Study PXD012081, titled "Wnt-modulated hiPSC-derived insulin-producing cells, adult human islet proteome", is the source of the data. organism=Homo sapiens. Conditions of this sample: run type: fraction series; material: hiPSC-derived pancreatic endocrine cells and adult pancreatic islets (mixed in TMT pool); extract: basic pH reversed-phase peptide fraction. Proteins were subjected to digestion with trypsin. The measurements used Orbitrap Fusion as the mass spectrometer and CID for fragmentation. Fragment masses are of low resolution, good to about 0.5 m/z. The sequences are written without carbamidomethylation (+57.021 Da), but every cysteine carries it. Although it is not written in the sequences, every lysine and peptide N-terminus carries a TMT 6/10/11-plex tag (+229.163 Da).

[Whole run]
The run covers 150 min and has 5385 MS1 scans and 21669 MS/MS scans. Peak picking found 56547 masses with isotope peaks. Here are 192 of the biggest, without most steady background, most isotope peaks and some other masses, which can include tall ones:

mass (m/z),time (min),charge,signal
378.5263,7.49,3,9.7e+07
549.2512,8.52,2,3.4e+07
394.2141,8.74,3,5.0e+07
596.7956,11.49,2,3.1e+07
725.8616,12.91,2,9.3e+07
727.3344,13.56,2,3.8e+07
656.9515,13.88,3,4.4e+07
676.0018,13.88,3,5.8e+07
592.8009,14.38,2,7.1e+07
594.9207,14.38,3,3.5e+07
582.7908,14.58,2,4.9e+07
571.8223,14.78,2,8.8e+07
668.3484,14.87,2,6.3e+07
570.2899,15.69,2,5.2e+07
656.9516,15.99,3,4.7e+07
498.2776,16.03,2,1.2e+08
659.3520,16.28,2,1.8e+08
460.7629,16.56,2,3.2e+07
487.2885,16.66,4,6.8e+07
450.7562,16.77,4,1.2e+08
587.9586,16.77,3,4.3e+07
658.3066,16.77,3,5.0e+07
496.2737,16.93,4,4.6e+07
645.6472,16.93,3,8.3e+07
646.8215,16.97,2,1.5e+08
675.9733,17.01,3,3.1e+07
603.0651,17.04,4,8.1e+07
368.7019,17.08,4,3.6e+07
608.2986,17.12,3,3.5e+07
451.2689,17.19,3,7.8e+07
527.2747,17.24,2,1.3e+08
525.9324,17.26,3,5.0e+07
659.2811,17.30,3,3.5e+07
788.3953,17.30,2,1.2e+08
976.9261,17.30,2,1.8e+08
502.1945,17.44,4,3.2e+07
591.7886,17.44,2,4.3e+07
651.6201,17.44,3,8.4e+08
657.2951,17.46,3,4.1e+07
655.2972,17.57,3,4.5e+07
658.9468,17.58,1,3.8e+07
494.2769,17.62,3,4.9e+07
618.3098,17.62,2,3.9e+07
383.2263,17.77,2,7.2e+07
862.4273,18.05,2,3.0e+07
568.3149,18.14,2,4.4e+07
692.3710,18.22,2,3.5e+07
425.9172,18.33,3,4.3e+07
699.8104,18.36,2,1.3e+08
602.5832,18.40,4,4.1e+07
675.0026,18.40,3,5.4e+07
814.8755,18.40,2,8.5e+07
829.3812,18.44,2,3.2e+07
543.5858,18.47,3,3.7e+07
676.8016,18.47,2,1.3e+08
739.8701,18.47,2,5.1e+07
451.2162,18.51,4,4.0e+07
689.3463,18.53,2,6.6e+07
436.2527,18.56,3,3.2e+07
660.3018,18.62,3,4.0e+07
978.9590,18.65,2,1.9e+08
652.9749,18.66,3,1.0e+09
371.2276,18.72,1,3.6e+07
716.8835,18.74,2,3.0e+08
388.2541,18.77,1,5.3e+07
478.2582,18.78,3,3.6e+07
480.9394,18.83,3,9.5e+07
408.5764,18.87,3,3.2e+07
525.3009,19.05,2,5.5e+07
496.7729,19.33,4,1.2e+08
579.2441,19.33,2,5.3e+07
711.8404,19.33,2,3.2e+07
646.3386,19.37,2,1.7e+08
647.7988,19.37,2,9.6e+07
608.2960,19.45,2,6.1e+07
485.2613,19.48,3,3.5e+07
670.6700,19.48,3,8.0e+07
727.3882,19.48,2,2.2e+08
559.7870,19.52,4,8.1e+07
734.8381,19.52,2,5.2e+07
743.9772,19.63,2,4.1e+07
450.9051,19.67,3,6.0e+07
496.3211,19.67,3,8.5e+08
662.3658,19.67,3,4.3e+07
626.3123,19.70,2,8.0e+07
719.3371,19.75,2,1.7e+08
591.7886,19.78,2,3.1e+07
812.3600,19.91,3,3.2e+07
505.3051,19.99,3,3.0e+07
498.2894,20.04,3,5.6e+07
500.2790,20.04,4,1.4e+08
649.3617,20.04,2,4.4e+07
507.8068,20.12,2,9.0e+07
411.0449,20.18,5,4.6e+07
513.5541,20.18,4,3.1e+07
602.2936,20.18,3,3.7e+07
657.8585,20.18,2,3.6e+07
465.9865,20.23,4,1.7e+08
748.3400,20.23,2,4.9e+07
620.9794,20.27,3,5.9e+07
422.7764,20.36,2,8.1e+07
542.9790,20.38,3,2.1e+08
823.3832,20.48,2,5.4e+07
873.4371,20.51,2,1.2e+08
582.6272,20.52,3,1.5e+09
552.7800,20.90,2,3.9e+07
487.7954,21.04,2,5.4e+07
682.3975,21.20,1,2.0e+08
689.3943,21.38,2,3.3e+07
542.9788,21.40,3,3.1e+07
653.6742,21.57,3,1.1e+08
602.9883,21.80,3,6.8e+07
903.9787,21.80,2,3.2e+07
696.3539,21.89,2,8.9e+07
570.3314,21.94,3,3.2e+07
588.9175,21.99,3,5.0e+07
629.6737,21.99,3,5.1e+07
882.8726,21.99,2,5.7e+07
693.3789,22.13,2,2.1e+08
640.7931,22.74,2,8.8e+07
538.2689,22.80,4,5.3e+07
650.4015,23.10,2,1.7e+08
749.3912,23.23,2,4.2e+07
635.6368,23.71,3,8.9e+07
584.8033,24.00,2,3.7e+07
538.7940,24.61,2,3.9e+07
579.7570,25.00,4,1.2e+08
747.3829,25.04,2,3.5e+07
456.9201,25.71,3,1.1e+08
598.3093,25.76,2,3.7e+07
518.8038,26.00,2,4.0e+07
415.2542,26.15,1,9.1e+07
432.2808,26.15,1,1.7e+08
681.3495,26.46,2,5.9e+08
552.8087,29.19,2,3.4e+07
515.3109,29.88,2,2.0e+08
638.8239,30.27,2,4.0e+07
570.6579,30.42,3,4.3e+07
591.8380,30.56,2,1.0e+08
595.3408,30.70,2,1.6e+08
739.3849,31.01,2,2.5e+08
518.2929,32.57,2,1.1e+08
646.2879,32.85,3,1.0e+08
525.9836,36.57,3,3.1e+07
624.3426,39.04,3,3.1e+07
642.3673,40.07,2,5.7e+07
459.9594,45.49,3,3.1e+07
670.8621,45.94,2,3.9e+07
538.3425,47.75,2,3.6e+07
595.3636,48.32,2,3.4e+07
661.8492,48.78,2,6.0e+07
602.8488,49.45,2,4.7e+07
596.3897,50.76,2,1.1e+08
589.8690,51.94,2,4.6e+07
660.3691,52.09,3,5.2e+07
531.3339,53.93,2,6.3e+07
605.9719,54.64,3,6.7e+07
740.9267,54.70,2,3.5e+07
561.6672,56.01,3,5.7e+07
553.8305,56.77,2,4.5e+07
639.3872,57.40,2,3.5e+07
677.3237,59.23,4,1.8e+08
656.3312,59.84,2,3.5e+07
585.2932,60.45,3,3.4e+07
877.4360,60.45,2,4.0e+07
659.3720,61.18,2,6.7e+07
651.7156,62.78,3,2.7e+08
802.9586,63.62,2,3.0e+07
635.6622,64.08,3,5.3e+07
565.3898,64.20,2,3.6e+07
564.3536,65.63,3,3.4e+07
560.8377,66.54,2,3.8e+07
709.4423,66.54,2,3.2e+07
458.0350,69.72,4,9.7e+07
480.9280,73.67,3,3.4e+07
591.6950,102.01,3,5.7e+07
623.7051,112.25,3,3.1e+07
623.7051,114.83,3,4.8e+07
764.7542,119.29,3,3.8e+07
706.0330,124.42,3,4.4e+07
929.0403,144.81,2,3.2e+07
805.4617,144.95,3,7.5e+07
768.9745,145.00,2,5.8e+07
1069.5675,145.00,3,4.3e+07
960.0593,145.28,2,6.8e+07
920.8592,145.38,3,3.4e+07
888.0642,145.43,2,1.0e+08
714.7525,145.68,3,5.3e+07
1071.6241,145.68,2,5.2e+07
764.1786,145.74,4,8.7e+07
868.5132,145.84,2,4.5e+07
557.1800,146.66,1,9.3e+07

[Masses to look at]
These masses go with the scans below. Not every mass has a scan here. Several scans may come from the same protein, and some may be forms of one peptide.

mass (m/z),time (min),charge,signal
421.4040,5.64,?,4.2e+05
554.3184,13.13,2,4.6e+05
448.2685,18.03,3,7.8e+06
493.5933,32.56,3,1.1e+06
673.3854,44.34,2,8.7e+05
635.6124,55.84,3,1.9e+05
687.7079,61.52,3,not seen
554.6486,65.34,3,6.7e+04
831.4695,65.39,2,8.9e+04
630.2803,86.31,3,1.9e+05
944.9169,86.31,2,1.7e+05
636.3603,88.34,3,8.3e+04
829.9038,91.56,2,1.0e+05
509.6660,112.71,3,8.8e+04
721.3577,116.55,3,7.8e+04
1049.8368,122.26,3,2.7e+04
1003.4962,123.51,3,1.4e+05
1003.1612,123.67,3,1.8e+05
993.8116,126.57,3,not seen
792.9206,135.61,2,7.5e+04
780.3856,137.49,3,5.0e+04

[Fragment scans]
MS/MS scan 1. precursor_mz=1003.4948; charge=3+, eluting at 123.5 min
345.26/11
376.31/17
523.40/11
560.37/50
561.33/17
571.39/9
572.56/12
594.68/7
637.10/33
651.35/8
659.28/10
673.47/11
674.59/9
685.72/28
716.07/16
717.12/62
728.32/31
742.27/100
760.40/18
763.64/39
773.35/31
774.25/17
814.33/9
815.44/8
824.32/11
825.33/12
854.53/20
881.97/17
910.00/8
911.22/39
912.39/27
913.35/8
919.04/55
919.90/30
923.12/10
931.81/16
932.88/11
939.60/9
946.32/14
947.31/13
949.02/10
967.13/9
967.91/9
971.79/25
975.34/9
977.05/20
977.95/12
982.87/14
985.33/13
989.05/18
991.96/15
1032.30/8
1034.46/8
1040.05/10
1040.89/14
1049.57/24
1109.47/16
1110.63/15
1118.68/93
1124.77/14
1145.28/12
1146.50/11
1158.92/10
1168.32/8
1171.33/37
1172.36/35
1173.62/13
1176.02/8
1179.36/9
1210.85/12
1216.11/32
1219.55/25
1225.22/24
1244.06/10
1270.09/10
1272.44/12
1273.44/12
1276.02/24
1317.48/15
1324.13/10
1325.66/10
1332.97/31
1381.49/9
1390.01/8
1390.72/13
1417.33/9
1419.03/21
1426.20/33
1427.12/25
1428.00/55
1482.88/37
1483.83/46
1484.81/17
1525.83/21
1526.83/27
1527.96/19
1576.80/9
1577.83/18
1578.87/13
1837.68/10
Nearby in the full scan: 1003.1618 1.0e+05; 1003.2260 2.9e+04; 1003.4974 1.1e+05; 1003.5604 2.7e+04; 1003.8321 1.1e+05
Proposed peptides:
#1 DILSDN[Deamidated]SGREDSENTFSPYQFK (probable)
Source protein: Tyrosine-protein phosphatase non-receptor type 13 (PTPN13, Q12923)
Assignments:
345.26	b1
376.31	y1
523.40	y2
571.39	b3
594.68	b9++
651.35	y3
659.28	b10++
717.12	b11++
760.40	b12++
773.35	b5
774.25	b5 13C
814.33	y4
825.33	b13++
881.97	b14++
911.22	y13++
975.34	b7
989.05	y14++
1032.30	b8
1049.57	b17++
1118.68	y17++
1176.02	y18++
1219.55	y19++
1244.06	b20++
1276.02	y20++
1317.48	b21++ or b10
1332.97	y21++
1576.80	y11

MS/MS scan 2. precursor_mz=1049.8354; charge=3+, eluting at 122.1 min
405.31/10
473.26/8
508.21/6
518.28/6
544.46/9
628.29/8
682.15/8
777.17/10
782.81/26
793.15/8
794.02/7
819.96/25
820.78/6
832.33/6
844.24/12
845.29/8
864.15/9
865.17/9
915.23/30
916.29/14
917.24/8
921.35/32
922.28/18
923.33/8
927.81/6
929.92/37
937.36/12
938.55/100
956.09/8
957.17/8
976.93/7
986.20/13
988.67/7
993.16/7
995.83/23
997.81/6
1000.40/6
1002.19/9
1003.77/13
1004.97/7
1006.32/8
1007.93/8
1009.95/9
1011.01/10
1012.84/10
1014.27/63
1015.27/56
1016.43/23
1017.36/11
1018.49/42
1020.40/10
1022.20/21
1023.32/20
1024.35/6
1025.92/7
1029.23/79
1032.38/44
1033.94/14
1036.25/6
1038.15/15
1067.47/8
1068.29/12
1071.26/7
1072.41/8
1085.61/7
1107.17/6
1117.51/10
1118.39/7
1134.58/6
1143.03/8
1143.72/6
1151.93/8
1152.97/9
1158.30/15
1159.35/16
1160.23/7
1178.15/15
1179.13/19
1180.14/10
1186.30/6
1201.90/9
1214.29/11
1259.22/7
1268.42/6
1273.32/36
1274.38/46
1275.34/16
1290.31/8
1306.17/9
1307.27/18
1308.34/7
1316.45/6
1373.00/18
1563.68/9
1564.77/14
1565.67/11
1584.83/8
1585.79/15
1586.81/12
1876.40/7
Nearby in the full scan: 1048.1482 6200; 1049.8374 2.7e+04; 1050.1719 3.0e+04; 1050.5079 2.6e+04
Proposed peptides:
#1 ETPSSLAVGSDPDVGSLQEQGSCVLDDR (confident)
Source protein: PAS domain-containing serine/threonine-protein kinase (PASK, Q96RG2)
Assignments:
777.17	y6
793.15	b14++
844.24	b6
845.29	b6 13C
864.15	y7
865.17	b16++
915.23	b7
916.29	b7 13C
921.35	b17++ or y8
995.83	y18++
1014.27	b8
1067.47	y20++
1071.26	b9
1158.30	b10
1178.15	y10
1273.32	b11
1306.17	y11

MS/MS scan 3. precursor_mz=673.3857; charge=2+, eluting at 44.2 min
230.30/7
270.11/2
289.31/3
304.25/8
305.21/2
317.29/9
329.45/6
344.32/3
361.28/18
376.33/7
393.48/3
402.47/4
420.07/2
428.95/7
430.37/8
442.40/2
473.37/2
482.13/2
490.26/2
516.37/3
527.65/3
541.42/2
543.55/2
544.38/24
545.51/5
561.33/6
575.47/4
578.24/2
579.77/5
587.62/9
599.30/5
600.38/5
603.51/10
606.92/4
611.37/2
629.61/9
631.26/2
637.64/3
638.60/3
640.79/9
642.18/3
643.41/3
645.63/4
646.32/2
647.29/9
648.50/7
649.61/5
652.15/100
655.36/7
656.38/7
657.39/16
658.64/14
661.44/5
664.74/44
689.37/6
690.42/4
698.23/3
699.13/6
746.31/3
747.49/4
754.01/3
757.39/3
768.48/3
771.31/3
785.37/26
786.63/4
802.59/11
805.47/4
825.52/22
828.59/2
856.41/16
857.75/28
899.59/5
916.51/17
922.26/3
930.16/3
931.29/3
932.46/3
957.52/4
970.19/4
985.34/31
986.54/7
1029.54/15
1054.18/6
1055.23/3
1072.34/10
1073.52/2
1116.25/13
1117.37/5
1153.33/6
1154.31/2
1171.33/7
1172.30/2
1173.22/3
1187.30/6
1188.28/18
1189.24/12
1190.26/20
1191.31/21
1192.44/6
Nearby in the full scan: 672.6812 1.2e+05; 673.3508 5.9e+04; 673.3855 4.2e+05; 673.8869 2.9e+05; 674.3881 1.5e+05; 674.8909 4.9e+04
Proposed peptides:
#1 SLNLQAESVR (confident)
Source protein: Tyrosine-protein phosphatase non-receptor type 13 (PTPN13, Q12923)
Assignments:
289.31	a1
317.29	b1
361.28	y3
430.37	b2
473.37	y4-NH3
490.26	y4
516.37	a3
544.38	b3
545.51	b3 13C
561.33	y5
657.39	b4
664.74	precursor-H2O++
689.37	y6
768.48	b5-NH3
785.37	b5
802.59	y7
856.41	b6
916.51	y8
985.34	b7
1029.54	y9
1072.34	b8
1073.52	b8 13C

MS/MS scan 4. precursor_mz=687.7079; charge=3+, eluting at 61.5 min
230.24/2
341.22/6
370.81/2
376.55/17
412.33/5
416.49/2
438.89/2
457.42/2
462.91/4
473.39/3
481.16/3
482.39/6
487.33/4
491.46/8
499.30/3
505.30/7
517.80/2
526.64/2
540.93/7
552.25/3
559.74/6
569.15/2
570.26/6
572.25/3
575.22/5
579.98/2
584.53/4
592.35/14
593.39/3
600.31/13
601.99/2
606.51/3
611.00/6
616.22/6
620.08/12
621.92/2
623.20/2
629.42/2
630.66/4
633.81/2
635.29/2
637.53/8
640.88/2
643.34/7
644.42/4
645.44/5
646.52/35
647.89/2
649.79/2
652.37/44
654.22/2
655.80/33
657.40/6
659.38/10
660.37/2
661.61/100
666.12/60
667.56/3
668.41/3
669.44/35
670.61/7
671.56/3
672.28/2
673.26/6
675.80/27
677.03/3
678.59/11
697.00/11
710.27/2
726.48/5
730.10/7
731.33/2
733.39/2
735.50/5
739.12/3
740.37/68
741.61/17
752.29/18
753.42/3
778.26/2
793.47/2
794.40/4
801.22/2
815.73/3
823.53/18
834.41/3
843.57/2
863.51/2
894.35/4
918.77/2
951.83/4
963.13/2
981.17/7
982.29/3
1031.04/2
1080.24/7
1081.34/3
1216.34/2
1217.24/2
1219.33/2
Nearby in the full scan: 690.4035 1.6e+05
Proposed peptides:
#1 QVLVAPGN[Deamidated]AGTACSEK (probable)
Source protein: Trifunctional purine biosynthetic protein adenosine-3 (GART, P22102)
Assignments:
376.55	y4++ or y1
487.33	y2-H2O
570.26	b3
592.35	y3
593.39	y3 13C
620.08	b11++
646.52	b12-H2O++
652.37	b4-NH3 or y11-H2O++
655.80	b12++
661.61	y11++
669.44	b4
670.61	b4 13C
697.00	y12++
740.37	b5
752.29	y4
753.42	y4 13C
823.53	y5

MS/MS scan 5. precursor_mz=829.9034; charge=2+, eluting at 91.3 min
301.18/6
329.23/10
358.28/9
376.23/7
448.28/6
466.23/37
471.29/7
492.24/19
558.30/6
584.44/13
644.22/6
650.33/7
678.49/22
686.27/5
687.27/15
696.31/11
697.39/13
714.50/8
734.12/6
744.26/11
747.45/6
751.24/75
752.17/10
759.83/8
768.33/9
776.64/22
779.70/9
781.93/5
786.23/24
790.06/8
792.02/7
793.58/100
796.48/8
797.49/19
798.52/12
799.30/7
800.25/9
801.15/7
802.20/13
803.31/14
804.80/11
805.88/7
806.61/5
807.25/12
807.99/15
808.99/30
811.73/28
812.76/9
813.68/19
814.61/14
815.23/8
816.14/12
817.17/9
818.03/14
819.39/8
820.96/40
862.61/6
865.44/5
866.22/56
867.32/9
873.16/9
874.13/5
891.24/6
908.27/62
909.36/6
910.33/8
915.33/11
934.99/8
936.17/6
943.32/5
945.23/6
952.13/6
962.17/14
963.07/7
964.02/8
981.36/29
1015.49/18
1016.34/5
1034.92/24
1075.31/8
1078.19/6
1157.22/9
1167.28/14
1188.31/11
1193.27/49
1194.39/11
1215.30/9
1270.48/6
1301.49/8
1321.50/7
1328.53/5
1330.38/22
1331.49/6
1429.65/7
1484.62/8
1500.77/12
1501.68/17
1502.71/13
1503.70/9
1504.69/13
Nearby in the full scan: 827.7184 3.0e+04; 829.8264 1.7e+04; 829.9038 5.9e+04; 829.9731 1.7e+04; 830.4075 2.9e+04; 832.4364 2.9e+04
Proposed peptides:
#1 VYWN[Deamidated]DGLDQYR (confident)
Source protein: Bifunctional 3'-phosphoadenosine 5'-phosphosulfate synthase 1 (PAPSS1, O43252)
Assignments:
301.18	a1
329.23	b1
376.23	y6++
466.23	y3
492.24	b2
584.44	y9++
650.33	a3
678.49	b3
734.12	y6-NH3
751.24	y6
752.17	y6 13C
793.58	b4
820.96	precursor-H2O++
866.22	y7
867.32	y7 13C
891.24	b5-NH3
908.27	b5
909.36	b5 13C
981.36	y8
1167.28	y9
1193.27	b8
1194.39	b8 13C
1321.50	b9
1330.38	y10
1331.49	y10 13C
1484.62	b10

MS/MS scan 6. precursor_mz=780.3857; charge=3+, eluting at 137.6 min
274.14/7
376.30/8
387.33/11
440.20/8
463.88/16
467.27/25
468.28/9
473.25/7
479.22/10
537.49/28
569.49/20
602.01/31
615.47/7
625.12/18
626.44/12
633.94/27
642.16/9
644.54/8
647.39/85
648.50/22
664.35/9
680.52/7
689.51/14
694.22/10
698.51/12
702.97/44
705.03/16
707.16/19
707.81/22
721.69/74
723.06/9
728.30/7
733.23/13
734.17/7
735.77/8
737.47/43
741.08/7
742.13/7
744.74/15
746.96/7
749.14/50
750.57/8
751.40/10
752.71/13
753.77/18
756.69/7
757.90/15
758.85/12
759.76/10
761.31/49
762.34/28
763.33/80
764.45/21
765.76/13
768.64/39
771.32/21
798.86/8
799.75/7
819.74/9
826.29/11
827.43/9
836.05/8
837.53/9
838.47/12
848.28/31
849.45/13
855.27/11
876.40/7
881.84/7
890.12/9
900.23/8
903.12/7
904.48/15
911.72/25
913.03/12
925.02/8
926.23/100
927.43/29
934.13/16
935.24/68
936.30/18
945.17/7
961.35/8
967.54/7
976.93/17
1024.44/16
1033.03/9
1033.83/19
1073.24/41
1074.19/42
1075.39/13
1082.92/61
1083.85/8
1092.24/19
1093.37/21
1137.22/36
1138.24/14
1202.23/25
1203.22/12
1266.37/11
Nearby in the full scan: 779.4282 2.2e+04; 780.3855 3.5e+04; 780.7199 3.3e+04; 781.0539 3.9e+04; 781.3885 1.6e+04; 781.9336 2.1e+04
Proposed peptides:
#1 VGDYVYFEN[Deamidated]SSSNPYLVR (likely)
#2 VGDYVYFENSSSN[Deamidated]PYLVR (unlikely)
Source protein: Metastasis-associated protein MTA2 (MTA2, O94776)
Assignments, taking the likeliest candidate:
274.14	y2
473.25	a3
633.94	y11++
647.39	y5
648.50	y5 13C
702.97	b10++
707.16	y12++
761.31	y6
762.34	y6 13C
763.33	b5
764.45	b5 13C
838.47	y14++
848.28	y7
849.45	y7 13C
926.23	b6
935.24	y8
936.30	y8 13C
976.93	b15++
1024.44	b16-H2O++
1073.24	b7
1082.92	b17++
1137.22	y10
1138.24	y10 13C
1202.23	b8
1203.22	b8 13C
1266.37	y11

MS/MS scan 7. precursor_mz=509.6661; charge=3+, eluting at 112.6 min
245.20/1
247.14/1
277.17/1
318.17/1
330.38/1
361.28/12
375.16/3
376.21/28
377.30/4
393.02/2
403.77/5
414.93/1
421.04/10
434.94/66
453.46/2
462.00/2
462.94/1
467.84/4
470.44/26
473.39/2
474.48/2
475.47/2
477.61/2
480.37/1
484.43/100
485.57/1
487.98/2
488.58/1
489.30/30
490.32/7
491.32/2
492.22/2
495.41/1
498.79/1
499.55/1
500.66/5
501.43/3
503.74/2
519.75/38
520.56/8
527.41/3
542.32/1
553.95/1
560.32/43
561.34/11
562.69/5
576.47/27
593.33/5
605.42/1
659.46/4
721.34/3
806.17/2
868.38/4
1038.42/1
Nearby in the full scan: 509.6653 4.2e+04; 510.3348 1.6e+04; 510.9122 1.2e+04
Proposed peptides:
#1 HILQFVAIK (confident)
Source protein: ADP-ribose pyrophosphatase, mitochondrial (NUDT9, Q9BW91)
Assignments:
361.28	b4++
376.21	y1
377.30	y1 13C
403.77	y5++
434.94	b5++
467.84	y6++
484.43	b6++
489.30	y2
490.32	y2 13C
503.74	precursor-H2O+++
519.75	b7++
560.32	y3
561.34	y3 13C
576.47	b8++
593.33	b3
659.46	y4
721.34	b4
868.38	b5

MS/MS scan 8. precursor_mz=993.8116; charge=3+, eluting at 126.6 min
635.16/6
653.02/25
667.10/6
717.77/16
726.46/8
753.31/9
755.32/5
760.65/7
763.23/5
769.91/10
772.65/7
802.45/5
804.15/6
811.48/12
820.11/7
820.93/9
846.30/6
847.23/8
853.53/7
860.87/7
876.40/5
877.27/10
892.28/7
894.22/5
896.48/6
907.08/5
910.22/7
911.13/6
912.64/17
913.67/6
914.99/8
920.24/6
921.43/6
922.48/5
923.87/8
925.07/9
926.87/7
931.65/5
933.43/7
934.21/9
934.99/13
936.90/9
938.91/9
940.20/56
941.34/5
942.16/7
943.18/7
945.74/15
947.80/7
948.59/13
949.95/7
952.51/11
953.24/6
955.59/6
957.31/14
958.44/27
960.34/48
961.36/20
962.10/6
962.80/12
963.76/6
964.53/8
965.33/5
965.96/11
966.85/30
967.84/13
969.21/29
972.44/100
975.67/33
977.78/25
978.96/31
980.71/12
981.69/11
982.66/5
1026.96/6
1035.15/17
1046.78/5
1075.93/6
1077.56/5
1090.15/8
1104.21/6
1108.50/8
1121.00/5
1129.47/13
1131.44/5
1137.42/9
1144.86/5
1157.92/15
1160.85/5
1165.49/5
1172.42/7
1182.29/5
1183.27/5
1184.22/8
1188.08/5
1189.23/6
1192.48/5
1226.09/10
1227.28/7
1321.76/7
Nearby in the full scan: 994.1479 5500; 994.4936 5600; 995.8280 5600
Proposed peptides:
#1 KLWSSEDFSTLNSDM[Oxidation]GAGCWGR picked at isotope +1 (confident)
Source protein: Galactocerebrosidase (GALC, P54803)
Assignments:
653.02	b7++
769.91	b9++
877.27	b11++
925.07	b12-H2O++
934.21	b12++
960.34	y17++
977.78	b13++
1035.15	b14++
1108.50	b15++
1137.42	b16++

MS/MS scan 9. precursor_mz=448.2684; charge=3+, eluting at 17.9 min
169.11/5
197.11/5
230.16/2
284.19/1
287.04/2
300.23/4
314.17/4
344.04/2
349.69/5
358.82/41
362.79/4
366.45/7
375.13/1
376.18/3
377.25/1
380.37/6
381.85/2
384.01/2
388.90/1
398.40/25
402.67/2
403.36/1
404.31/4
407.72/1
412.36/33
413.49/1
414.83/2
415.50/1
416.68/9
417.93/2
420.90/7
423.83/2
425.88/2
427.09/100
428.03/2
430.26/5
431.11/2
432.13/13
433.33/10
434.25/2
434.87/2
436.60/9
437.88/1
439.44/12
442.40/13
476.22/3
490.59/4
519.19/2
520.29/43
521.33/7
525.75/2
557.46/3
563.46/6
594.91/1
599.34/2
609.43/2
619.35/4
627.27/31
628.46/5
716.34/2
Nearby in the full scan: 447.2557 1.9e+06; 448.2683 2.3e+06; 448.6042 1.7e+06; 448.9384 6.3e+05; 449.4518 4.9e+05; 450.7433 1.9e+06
Proposed peptides:
#1 IM[Oxidation]HPVSGK (confident)
Source protein: ADP-ribose pyrophosphatase, mitochondrial (NUDT9, Q9BW91)
Assignments:
314.17	b3++
358.82	y5++
362.79	b4++
376.18	y1
377.25	y1 13C
412.36	b5++
427.09	y6++
442.40	precursor-H2O+++
520.29	y3
521.33	y3 13C
599.34	a3
619.35	y4
627.27	b3
628.46	b3 13C

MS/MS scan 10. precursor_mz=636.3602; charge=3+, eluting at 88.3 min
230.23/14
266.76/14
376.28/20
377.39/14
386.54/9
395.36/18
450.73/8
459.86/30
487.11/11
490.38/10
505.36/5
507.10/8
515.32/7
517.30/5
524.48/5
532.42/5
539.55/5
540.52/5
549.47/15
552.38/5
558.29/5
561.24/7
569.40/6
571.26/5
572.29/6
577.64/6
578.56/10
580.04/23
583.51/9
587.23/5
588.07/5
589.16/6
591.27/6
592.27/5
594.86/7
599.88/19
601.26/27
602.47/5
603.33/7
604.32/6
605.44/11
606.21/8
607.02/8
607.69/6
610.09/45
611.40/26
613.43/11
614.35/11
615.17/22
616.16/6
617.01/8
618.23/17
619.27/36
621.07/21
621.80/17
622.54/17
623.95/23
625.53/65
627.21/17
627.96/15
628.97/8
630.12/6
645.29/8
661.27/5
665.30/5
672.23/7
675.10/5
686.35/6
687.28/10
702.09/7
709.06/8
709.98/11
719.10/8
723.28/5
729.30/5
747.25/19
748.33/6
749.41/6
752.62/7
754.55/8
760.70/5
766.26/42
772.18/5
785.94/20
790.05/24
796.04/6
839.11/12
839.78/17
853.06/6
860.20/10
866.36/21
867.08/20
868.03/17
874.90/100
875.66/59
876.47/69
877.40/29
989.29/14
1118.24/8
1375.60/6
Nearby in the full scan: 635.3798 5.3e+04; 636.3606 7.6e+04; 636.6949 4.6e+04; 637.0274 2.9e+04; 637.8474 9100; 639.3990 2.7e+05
Proposed peptides:
#1 FLEQLEEQEKR (confident)
Source protein: RB1-inducible coiled-coil protein 1 (RB1CC1, Q8TDY2)
Assignments:
266.76	y2++
395.36	y4++
459.86	y5++
490.38	b2
524.48	y6++
532.42	y2
601.26	b3-H2O
619.27	b3
623.95	b8++
645.29	y8++
661.27	y3
747.25	b4
748.33	b4 13C
766.26	y10++
867.08	b10++
1375.60	b9

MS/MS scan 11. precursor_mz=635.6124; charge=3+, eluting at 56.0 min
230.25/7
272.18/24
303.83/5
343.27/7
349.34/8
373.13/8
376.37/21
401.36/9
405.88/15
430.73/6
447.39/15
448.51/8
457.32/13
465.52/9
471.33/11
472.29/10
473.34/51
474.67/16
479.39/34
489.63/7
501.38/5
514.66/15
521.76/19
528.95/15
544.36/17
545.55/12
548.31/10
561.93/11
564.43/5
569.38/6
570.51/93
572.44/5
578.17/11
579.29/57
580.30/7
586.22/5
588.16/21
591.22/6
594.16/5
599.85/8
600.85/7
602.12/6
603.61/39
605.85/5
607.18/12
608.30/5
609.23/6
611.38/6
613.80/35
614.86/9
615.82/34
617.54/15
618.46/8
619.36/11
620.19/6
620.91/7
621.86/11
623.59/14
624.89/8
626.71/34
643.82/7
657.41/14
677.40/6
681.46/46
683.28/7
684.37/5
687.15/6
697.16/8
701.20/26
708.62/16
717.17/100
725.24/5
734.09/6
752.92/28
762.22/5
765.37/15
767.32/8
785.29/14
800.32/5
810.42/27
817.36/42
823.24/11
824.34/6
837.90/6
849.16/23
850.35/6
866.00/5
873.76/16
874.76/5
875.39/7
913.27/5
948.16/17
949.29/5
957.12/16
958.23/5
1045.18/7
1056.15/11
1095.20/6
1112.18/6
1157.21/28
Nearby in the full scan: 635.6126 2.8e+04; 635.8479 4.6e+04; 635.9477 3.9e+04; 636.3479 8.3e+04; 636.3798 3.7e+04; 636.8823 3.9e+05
Proposed peptides:
#1 CCM[Oxidation]LFVDDM[Oxidation]AEPR (confident)
Source protein: Cell cycle and apoptosis regulator protein 2 (CCAR2, Q8N163)
Assignments:
272.18	y2
474.67	y8++
528.95	b6++
548.31	y9++
586.22	b7++
602.12	y5-NH3
619.36	y5
620.19	y5 13C
643.82	b8++
697.16	b3
717.17	b9++
734.09	y6
752.92	b10++
817.36	b11++
849.16	y7
850.35	y7 13C
948.16	y8
949.29	y8 13C
957.12	b5
958.23	b5 13C
1056.15	b6
1095.20	y9

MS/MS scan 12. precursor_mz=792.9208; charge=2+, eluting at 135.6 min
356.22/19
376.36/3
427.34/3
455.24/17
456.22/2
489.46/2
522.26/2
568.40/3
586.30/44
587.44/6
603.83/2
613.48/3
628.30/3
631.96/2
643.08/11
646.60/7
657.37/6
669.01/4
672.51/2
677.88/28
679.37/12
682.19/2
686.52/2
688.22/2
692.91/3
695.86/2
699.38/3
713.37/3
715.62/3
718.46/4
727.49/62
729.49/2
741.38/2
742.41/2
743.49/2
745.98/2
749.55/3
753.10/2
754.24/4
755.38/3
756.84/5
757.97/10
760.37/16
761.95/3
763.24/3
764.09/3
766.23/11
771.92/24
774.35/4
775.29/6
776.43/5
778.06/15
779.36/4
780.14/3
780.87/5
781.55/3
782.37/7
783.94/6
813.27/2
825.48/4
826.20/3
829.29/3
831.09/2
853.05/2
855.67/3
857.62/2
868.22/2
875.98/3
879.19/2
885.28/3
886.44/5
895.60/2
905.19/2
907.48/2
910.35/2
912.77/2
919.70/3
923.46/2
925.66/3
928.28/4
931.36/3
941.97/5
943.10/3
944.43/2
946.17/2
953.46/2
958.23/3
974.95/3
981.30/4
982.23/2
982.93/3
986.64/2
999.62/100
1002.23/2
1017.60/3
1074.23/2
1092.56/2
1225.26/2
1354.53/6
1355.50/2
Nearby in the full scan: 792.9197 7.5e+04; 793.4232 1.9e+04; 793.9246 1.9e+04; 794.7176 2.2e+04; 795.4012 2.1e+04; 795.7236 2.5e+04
Proposed peptides:
#1 QEGLDGGLPEEVL (confident)
Source protein: Cell cycle and apoptosis regulator protein 2 (CCAR2, Q8N163)
Assignments:
586.30	y5
587.44	y5 13C
657.37	b4
699.38	y6
829.29	b6
886.44	b7
910.35	y9-H2O
999.62	b8
1354.53	b11
1355.50	b11 13C

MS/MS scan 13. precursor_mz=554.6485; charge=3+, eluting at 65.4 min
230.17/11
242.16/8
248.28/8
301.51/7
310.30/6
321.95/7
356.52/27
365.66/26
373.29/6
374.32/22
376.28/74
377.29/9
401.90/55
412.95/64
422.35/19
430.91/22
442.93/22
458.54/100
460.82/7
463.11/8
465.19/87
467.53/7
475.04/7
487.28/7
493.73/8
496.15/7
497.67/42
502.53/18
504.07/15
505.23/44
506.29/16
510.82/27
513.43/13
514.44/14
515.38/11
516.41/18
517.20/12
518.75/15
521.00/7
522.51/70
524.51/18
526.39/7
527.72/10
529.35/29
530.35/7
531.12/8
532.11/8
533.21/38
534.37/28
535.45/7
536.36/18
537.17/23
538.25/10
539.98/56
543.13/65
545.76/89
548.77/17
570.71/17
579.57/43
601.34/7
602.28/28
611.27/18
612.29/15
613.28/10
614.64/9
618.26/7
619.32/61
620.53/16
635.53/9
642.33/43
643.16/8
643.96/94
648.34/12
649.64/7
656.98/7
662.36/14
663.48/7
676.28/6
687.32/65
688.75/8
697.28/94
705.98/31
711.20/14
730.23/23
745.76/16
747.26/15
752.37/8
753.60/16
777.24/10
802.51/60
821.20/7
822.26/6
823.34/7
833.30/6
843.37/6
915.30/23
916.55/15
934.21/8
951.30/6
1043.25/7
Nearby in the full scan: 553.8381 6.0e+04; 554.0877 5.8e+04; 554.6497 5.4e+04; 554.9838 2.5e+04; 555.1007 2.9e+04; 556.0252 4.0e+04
Proposed peptides:
#1 EAVICLQNEK (confident)
Source protein: RB1-inducible coiled-coil protein 1 (RB1CC1, Q8TDY2)
Assignments:
310.30	y3++
374.32	y4++
376.28	y1
377.29	y1 13C
401.90	b5++
430.91	y5++
458.54	b6++
487.28	y2-H2O
505.23	y2
506.29	y2 13C
510.82	y6++
513.43	b7-H2O++
522.51	b7++
529.35	b3
530.35	b3 13C
548.77	precursor-H2O+++
579.57	b8++
601.34	y3-H2O
602.28	y3-NH3
619.32	y3
642.33	b4
643.16	b4 13C
643.96	b9++
747.26	y4
802.51	b5
915.30	b6

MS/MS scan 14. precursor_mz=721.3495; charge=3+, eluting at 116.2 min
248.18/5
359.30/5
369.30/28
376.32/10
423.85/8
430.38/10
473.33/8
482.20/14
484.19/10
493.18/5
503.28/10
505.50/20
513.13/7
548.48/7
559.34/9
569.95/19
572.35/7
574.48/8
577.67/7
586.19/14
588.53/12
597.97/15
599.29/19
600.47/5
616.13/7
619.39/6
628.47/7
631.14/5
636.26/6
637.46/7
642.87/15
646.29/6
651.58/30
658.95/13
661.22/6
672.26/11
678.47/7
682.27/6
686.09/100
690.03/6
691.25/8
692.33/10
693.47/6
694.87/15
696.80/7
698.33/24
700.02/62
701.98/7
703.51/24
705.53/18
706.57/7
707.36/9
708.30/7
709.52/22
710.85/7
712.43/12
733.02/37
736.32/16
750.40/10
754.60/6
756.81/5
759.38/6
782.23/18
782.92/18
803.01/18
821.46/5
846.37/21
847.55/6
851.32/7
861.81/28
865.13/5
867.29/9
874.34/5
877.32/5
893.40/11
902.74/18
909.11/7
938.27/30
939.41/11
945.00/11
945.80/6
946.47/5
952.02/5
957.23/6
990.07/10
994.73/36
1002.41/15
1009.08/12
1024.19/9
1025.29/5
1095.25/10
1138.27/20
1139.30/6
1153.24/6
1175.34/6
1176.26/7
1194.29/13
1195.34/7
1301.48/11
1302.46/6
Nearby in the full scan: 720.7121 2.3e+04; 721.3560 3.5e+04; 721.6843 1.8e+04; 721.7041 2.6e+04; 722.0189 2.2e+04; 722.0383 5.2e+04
Proposed peptides:
#1 ALGNNFYEYYVDDPPR (probable)
Source protein: GTP cyclohydrolase 1 feedback regulatory protein (GCHFR, P30047)
Assignments:
369.30	y3
484.19	y4
569.95	b8++
599.29	y5
600.47	y5 13C
651.58	b9++
658.95	y10++
698.33	y6
733.02	b10++
846.37	b6 or y13++
994.73	b15++
1301.48	b9
1302.46	b9 13C

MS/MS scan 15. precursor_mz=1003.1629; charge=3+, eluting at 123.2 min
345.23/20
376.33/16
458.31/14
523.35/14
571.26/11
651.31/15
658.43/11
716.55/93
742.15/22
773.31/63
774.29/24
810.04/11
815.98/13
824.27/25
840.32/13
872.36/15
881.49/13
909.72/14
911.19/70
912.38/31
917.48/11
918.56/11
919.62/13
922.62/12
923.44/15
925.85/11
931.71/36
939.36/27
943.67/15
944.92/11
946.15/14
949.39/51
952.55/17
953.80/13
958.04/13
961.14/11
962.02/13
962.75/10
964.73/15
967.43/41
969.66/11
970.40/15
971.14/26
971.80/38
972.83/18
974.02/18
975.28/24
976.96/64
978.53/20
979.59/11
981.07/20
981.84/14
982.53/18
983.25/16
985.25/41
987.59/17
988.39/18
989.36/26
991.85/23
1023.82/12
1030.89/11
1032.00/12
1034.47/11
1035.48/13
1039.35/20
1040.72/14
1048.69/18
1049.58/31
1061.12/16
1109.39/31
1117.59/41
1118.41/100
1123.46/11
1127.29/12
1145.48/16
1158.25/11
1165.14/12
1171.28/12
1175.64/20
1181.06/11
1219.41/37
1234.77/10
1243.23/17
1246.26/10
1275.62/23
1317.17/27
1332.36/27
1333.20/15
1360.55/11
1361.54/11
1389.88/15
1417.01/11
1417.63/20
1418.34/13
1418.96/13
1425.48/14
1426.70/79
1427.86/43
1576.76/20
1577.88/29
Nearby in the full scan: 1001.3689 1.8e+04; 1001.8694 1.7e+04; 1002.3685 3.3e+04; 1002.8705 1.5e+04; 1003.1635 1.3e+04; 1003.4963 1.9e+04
Compared with scan 1, this peptide measures about 1.00 Da lighter. The peaks in common include that scan's y3, y11, y13++, y14++, y17++, y18++, y19++ and y20++.
Proposed peptides:
#1 DILSDNSGREDSENTFSPYQFK (confident)
Source protein: Tyrosine-protein phosphatase non-receptor type 13 (PTPN13, Q12923)
Assignments:
345.23	b1
376.33	y1
458.31	b2
523.35	y2
571.26	b3
651.31	y3
658.43	b4
716.55	b11++
773.31	b5
774.29	b5 13C
881.49	b14++
911.19	y13++
931.71	b15++
989.36	y14++
1061.12	y16++
1118.41	y17++
1145.48	y7
1175.64	y18++
1219.41	y19++
1243.23	b20++
1275.62	y20++
1332.36	y21++
1360.55	y9
1361.54	y9 13C
1576.76	y11

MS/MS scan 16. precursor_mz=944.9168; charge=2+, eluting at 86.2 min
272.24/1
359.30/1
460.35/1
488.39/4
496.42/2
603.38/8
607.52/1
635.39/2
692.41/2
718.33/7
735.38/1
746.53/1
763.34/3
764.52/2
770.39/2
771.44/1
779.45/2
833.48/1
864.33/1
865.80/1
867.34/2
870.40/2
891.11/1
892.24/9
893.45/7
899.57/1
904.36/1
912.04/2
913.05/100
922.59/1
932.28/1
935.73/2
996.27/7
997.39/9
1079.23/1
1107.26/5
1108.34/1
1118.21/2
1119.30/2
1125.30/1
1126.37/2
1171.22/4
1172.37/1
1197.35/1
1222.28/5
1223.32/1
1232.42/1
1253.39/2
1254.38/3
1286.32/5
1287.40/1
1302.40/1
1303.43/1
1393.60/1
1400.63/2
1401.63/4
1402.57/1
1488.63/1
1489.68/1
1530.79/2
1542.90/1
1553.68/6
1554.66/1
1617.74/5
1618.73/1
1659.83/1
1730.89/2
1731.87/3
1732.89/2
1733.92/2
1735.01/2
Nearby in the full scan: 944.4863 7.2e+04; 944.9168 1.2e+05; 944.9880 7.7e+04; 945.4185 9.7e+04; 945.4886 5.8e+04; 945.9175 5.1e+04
Proposed peptides:
#1 CCM[Oxidation]LFVDDMAEPR (probable)
Source protein: Cell cycle and apoptosis regulator protein 2 (CCAR2, Q8N163)
Assignments:
603.38	y5
718.33	y6
1286.32	b8
1287.40	b8 13C
1617.74	b11
1618.73	b11 13C

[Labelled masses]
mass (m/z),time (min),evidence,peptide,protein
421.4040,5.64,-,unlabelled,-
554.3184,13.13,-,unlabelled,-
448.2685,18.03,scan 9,IM[Oxidation]HPVSGK,NUDT9
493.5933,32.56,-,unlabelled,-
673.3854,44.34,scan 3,SLNLQAESVR,PTPN13
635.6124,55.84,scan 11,CCM[Oxidation]LFVDDM[Oxidation]AEPR,CCAR2
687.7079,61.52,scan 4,QVLVAPGN[Deamidated]AGTACSEK,GART
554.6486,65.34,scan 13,EAVICLQNEK,RB1CC1
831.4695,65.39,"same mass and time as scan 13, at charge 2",EAVICLQNEK,RB1CC1
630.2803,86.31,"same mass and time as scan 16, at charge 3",CCM[Oxidation]LFVDDMAEPR,CCAR2
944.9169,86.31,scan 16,CCM[Oxidation]LFVDDMAEPR,CCAR2
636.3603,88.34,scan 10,FLEQLEEQEKR,RB1CC1
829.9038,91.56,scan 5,VYWN[Deamidated]DGLDQYR,PAPSS1
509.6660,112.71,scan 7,HILQFVAIK,NUDT9
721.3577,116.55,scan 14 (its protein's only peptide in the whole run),ALGNNFYEYYVDDPPR,GCHFR (rests on one peptide)
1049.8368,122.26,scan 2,ETPSSLAVGSDPDVGSLQEQGSCVLDDR,PASK
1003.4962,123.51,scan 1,DILSDN[Deamidated]SGREDSENTFSPYQFK,PTPN13
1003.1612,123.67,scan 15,DILSDNSGREDSENTFSPYQFK,PTPN13
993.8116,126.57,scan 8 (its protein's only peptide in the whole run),KLWSSEDFSTLNSDM[Oxidation]GAGCWGR picked at isotope +1,GALC (rests on one peptide)
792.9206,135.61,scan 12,QEGLDGGLPEEVL,CCAR2
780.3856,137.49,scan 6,VGDYVYFEN[Deamidated]SSSNPYLVR (site uncertain),MTA2

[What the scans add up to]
- Scans 1, 3 and 15: 2 peptides of Tyrosine-protein phosphatase non-receptor type 13 (PTPN13, Q12923). These scans cover residues 257-278 and 890-899 of its 2485 residues.
- Scans 7 and 9: 2 peptides of ADP-ribose pyrophosphatase, mitochondrial (NUDT9, Q9BW91). These scans cover residues 187-203 of its 350 residues.
- Scans 10 and 13: 2 peptides of RB1-inducible coiled-coil protein 1 (RB1CC1, Q8TDY2). These scans cover residues 921-930 and 1302-1312 of its 1594 residues.
- Scans 11, 12 and 16: 2 peptides of Cell cycle and apoptosis regulator protein 2 (CCAR2, Q8N163). These scans cover residues 324-336 and 764-776 of its 923 residues.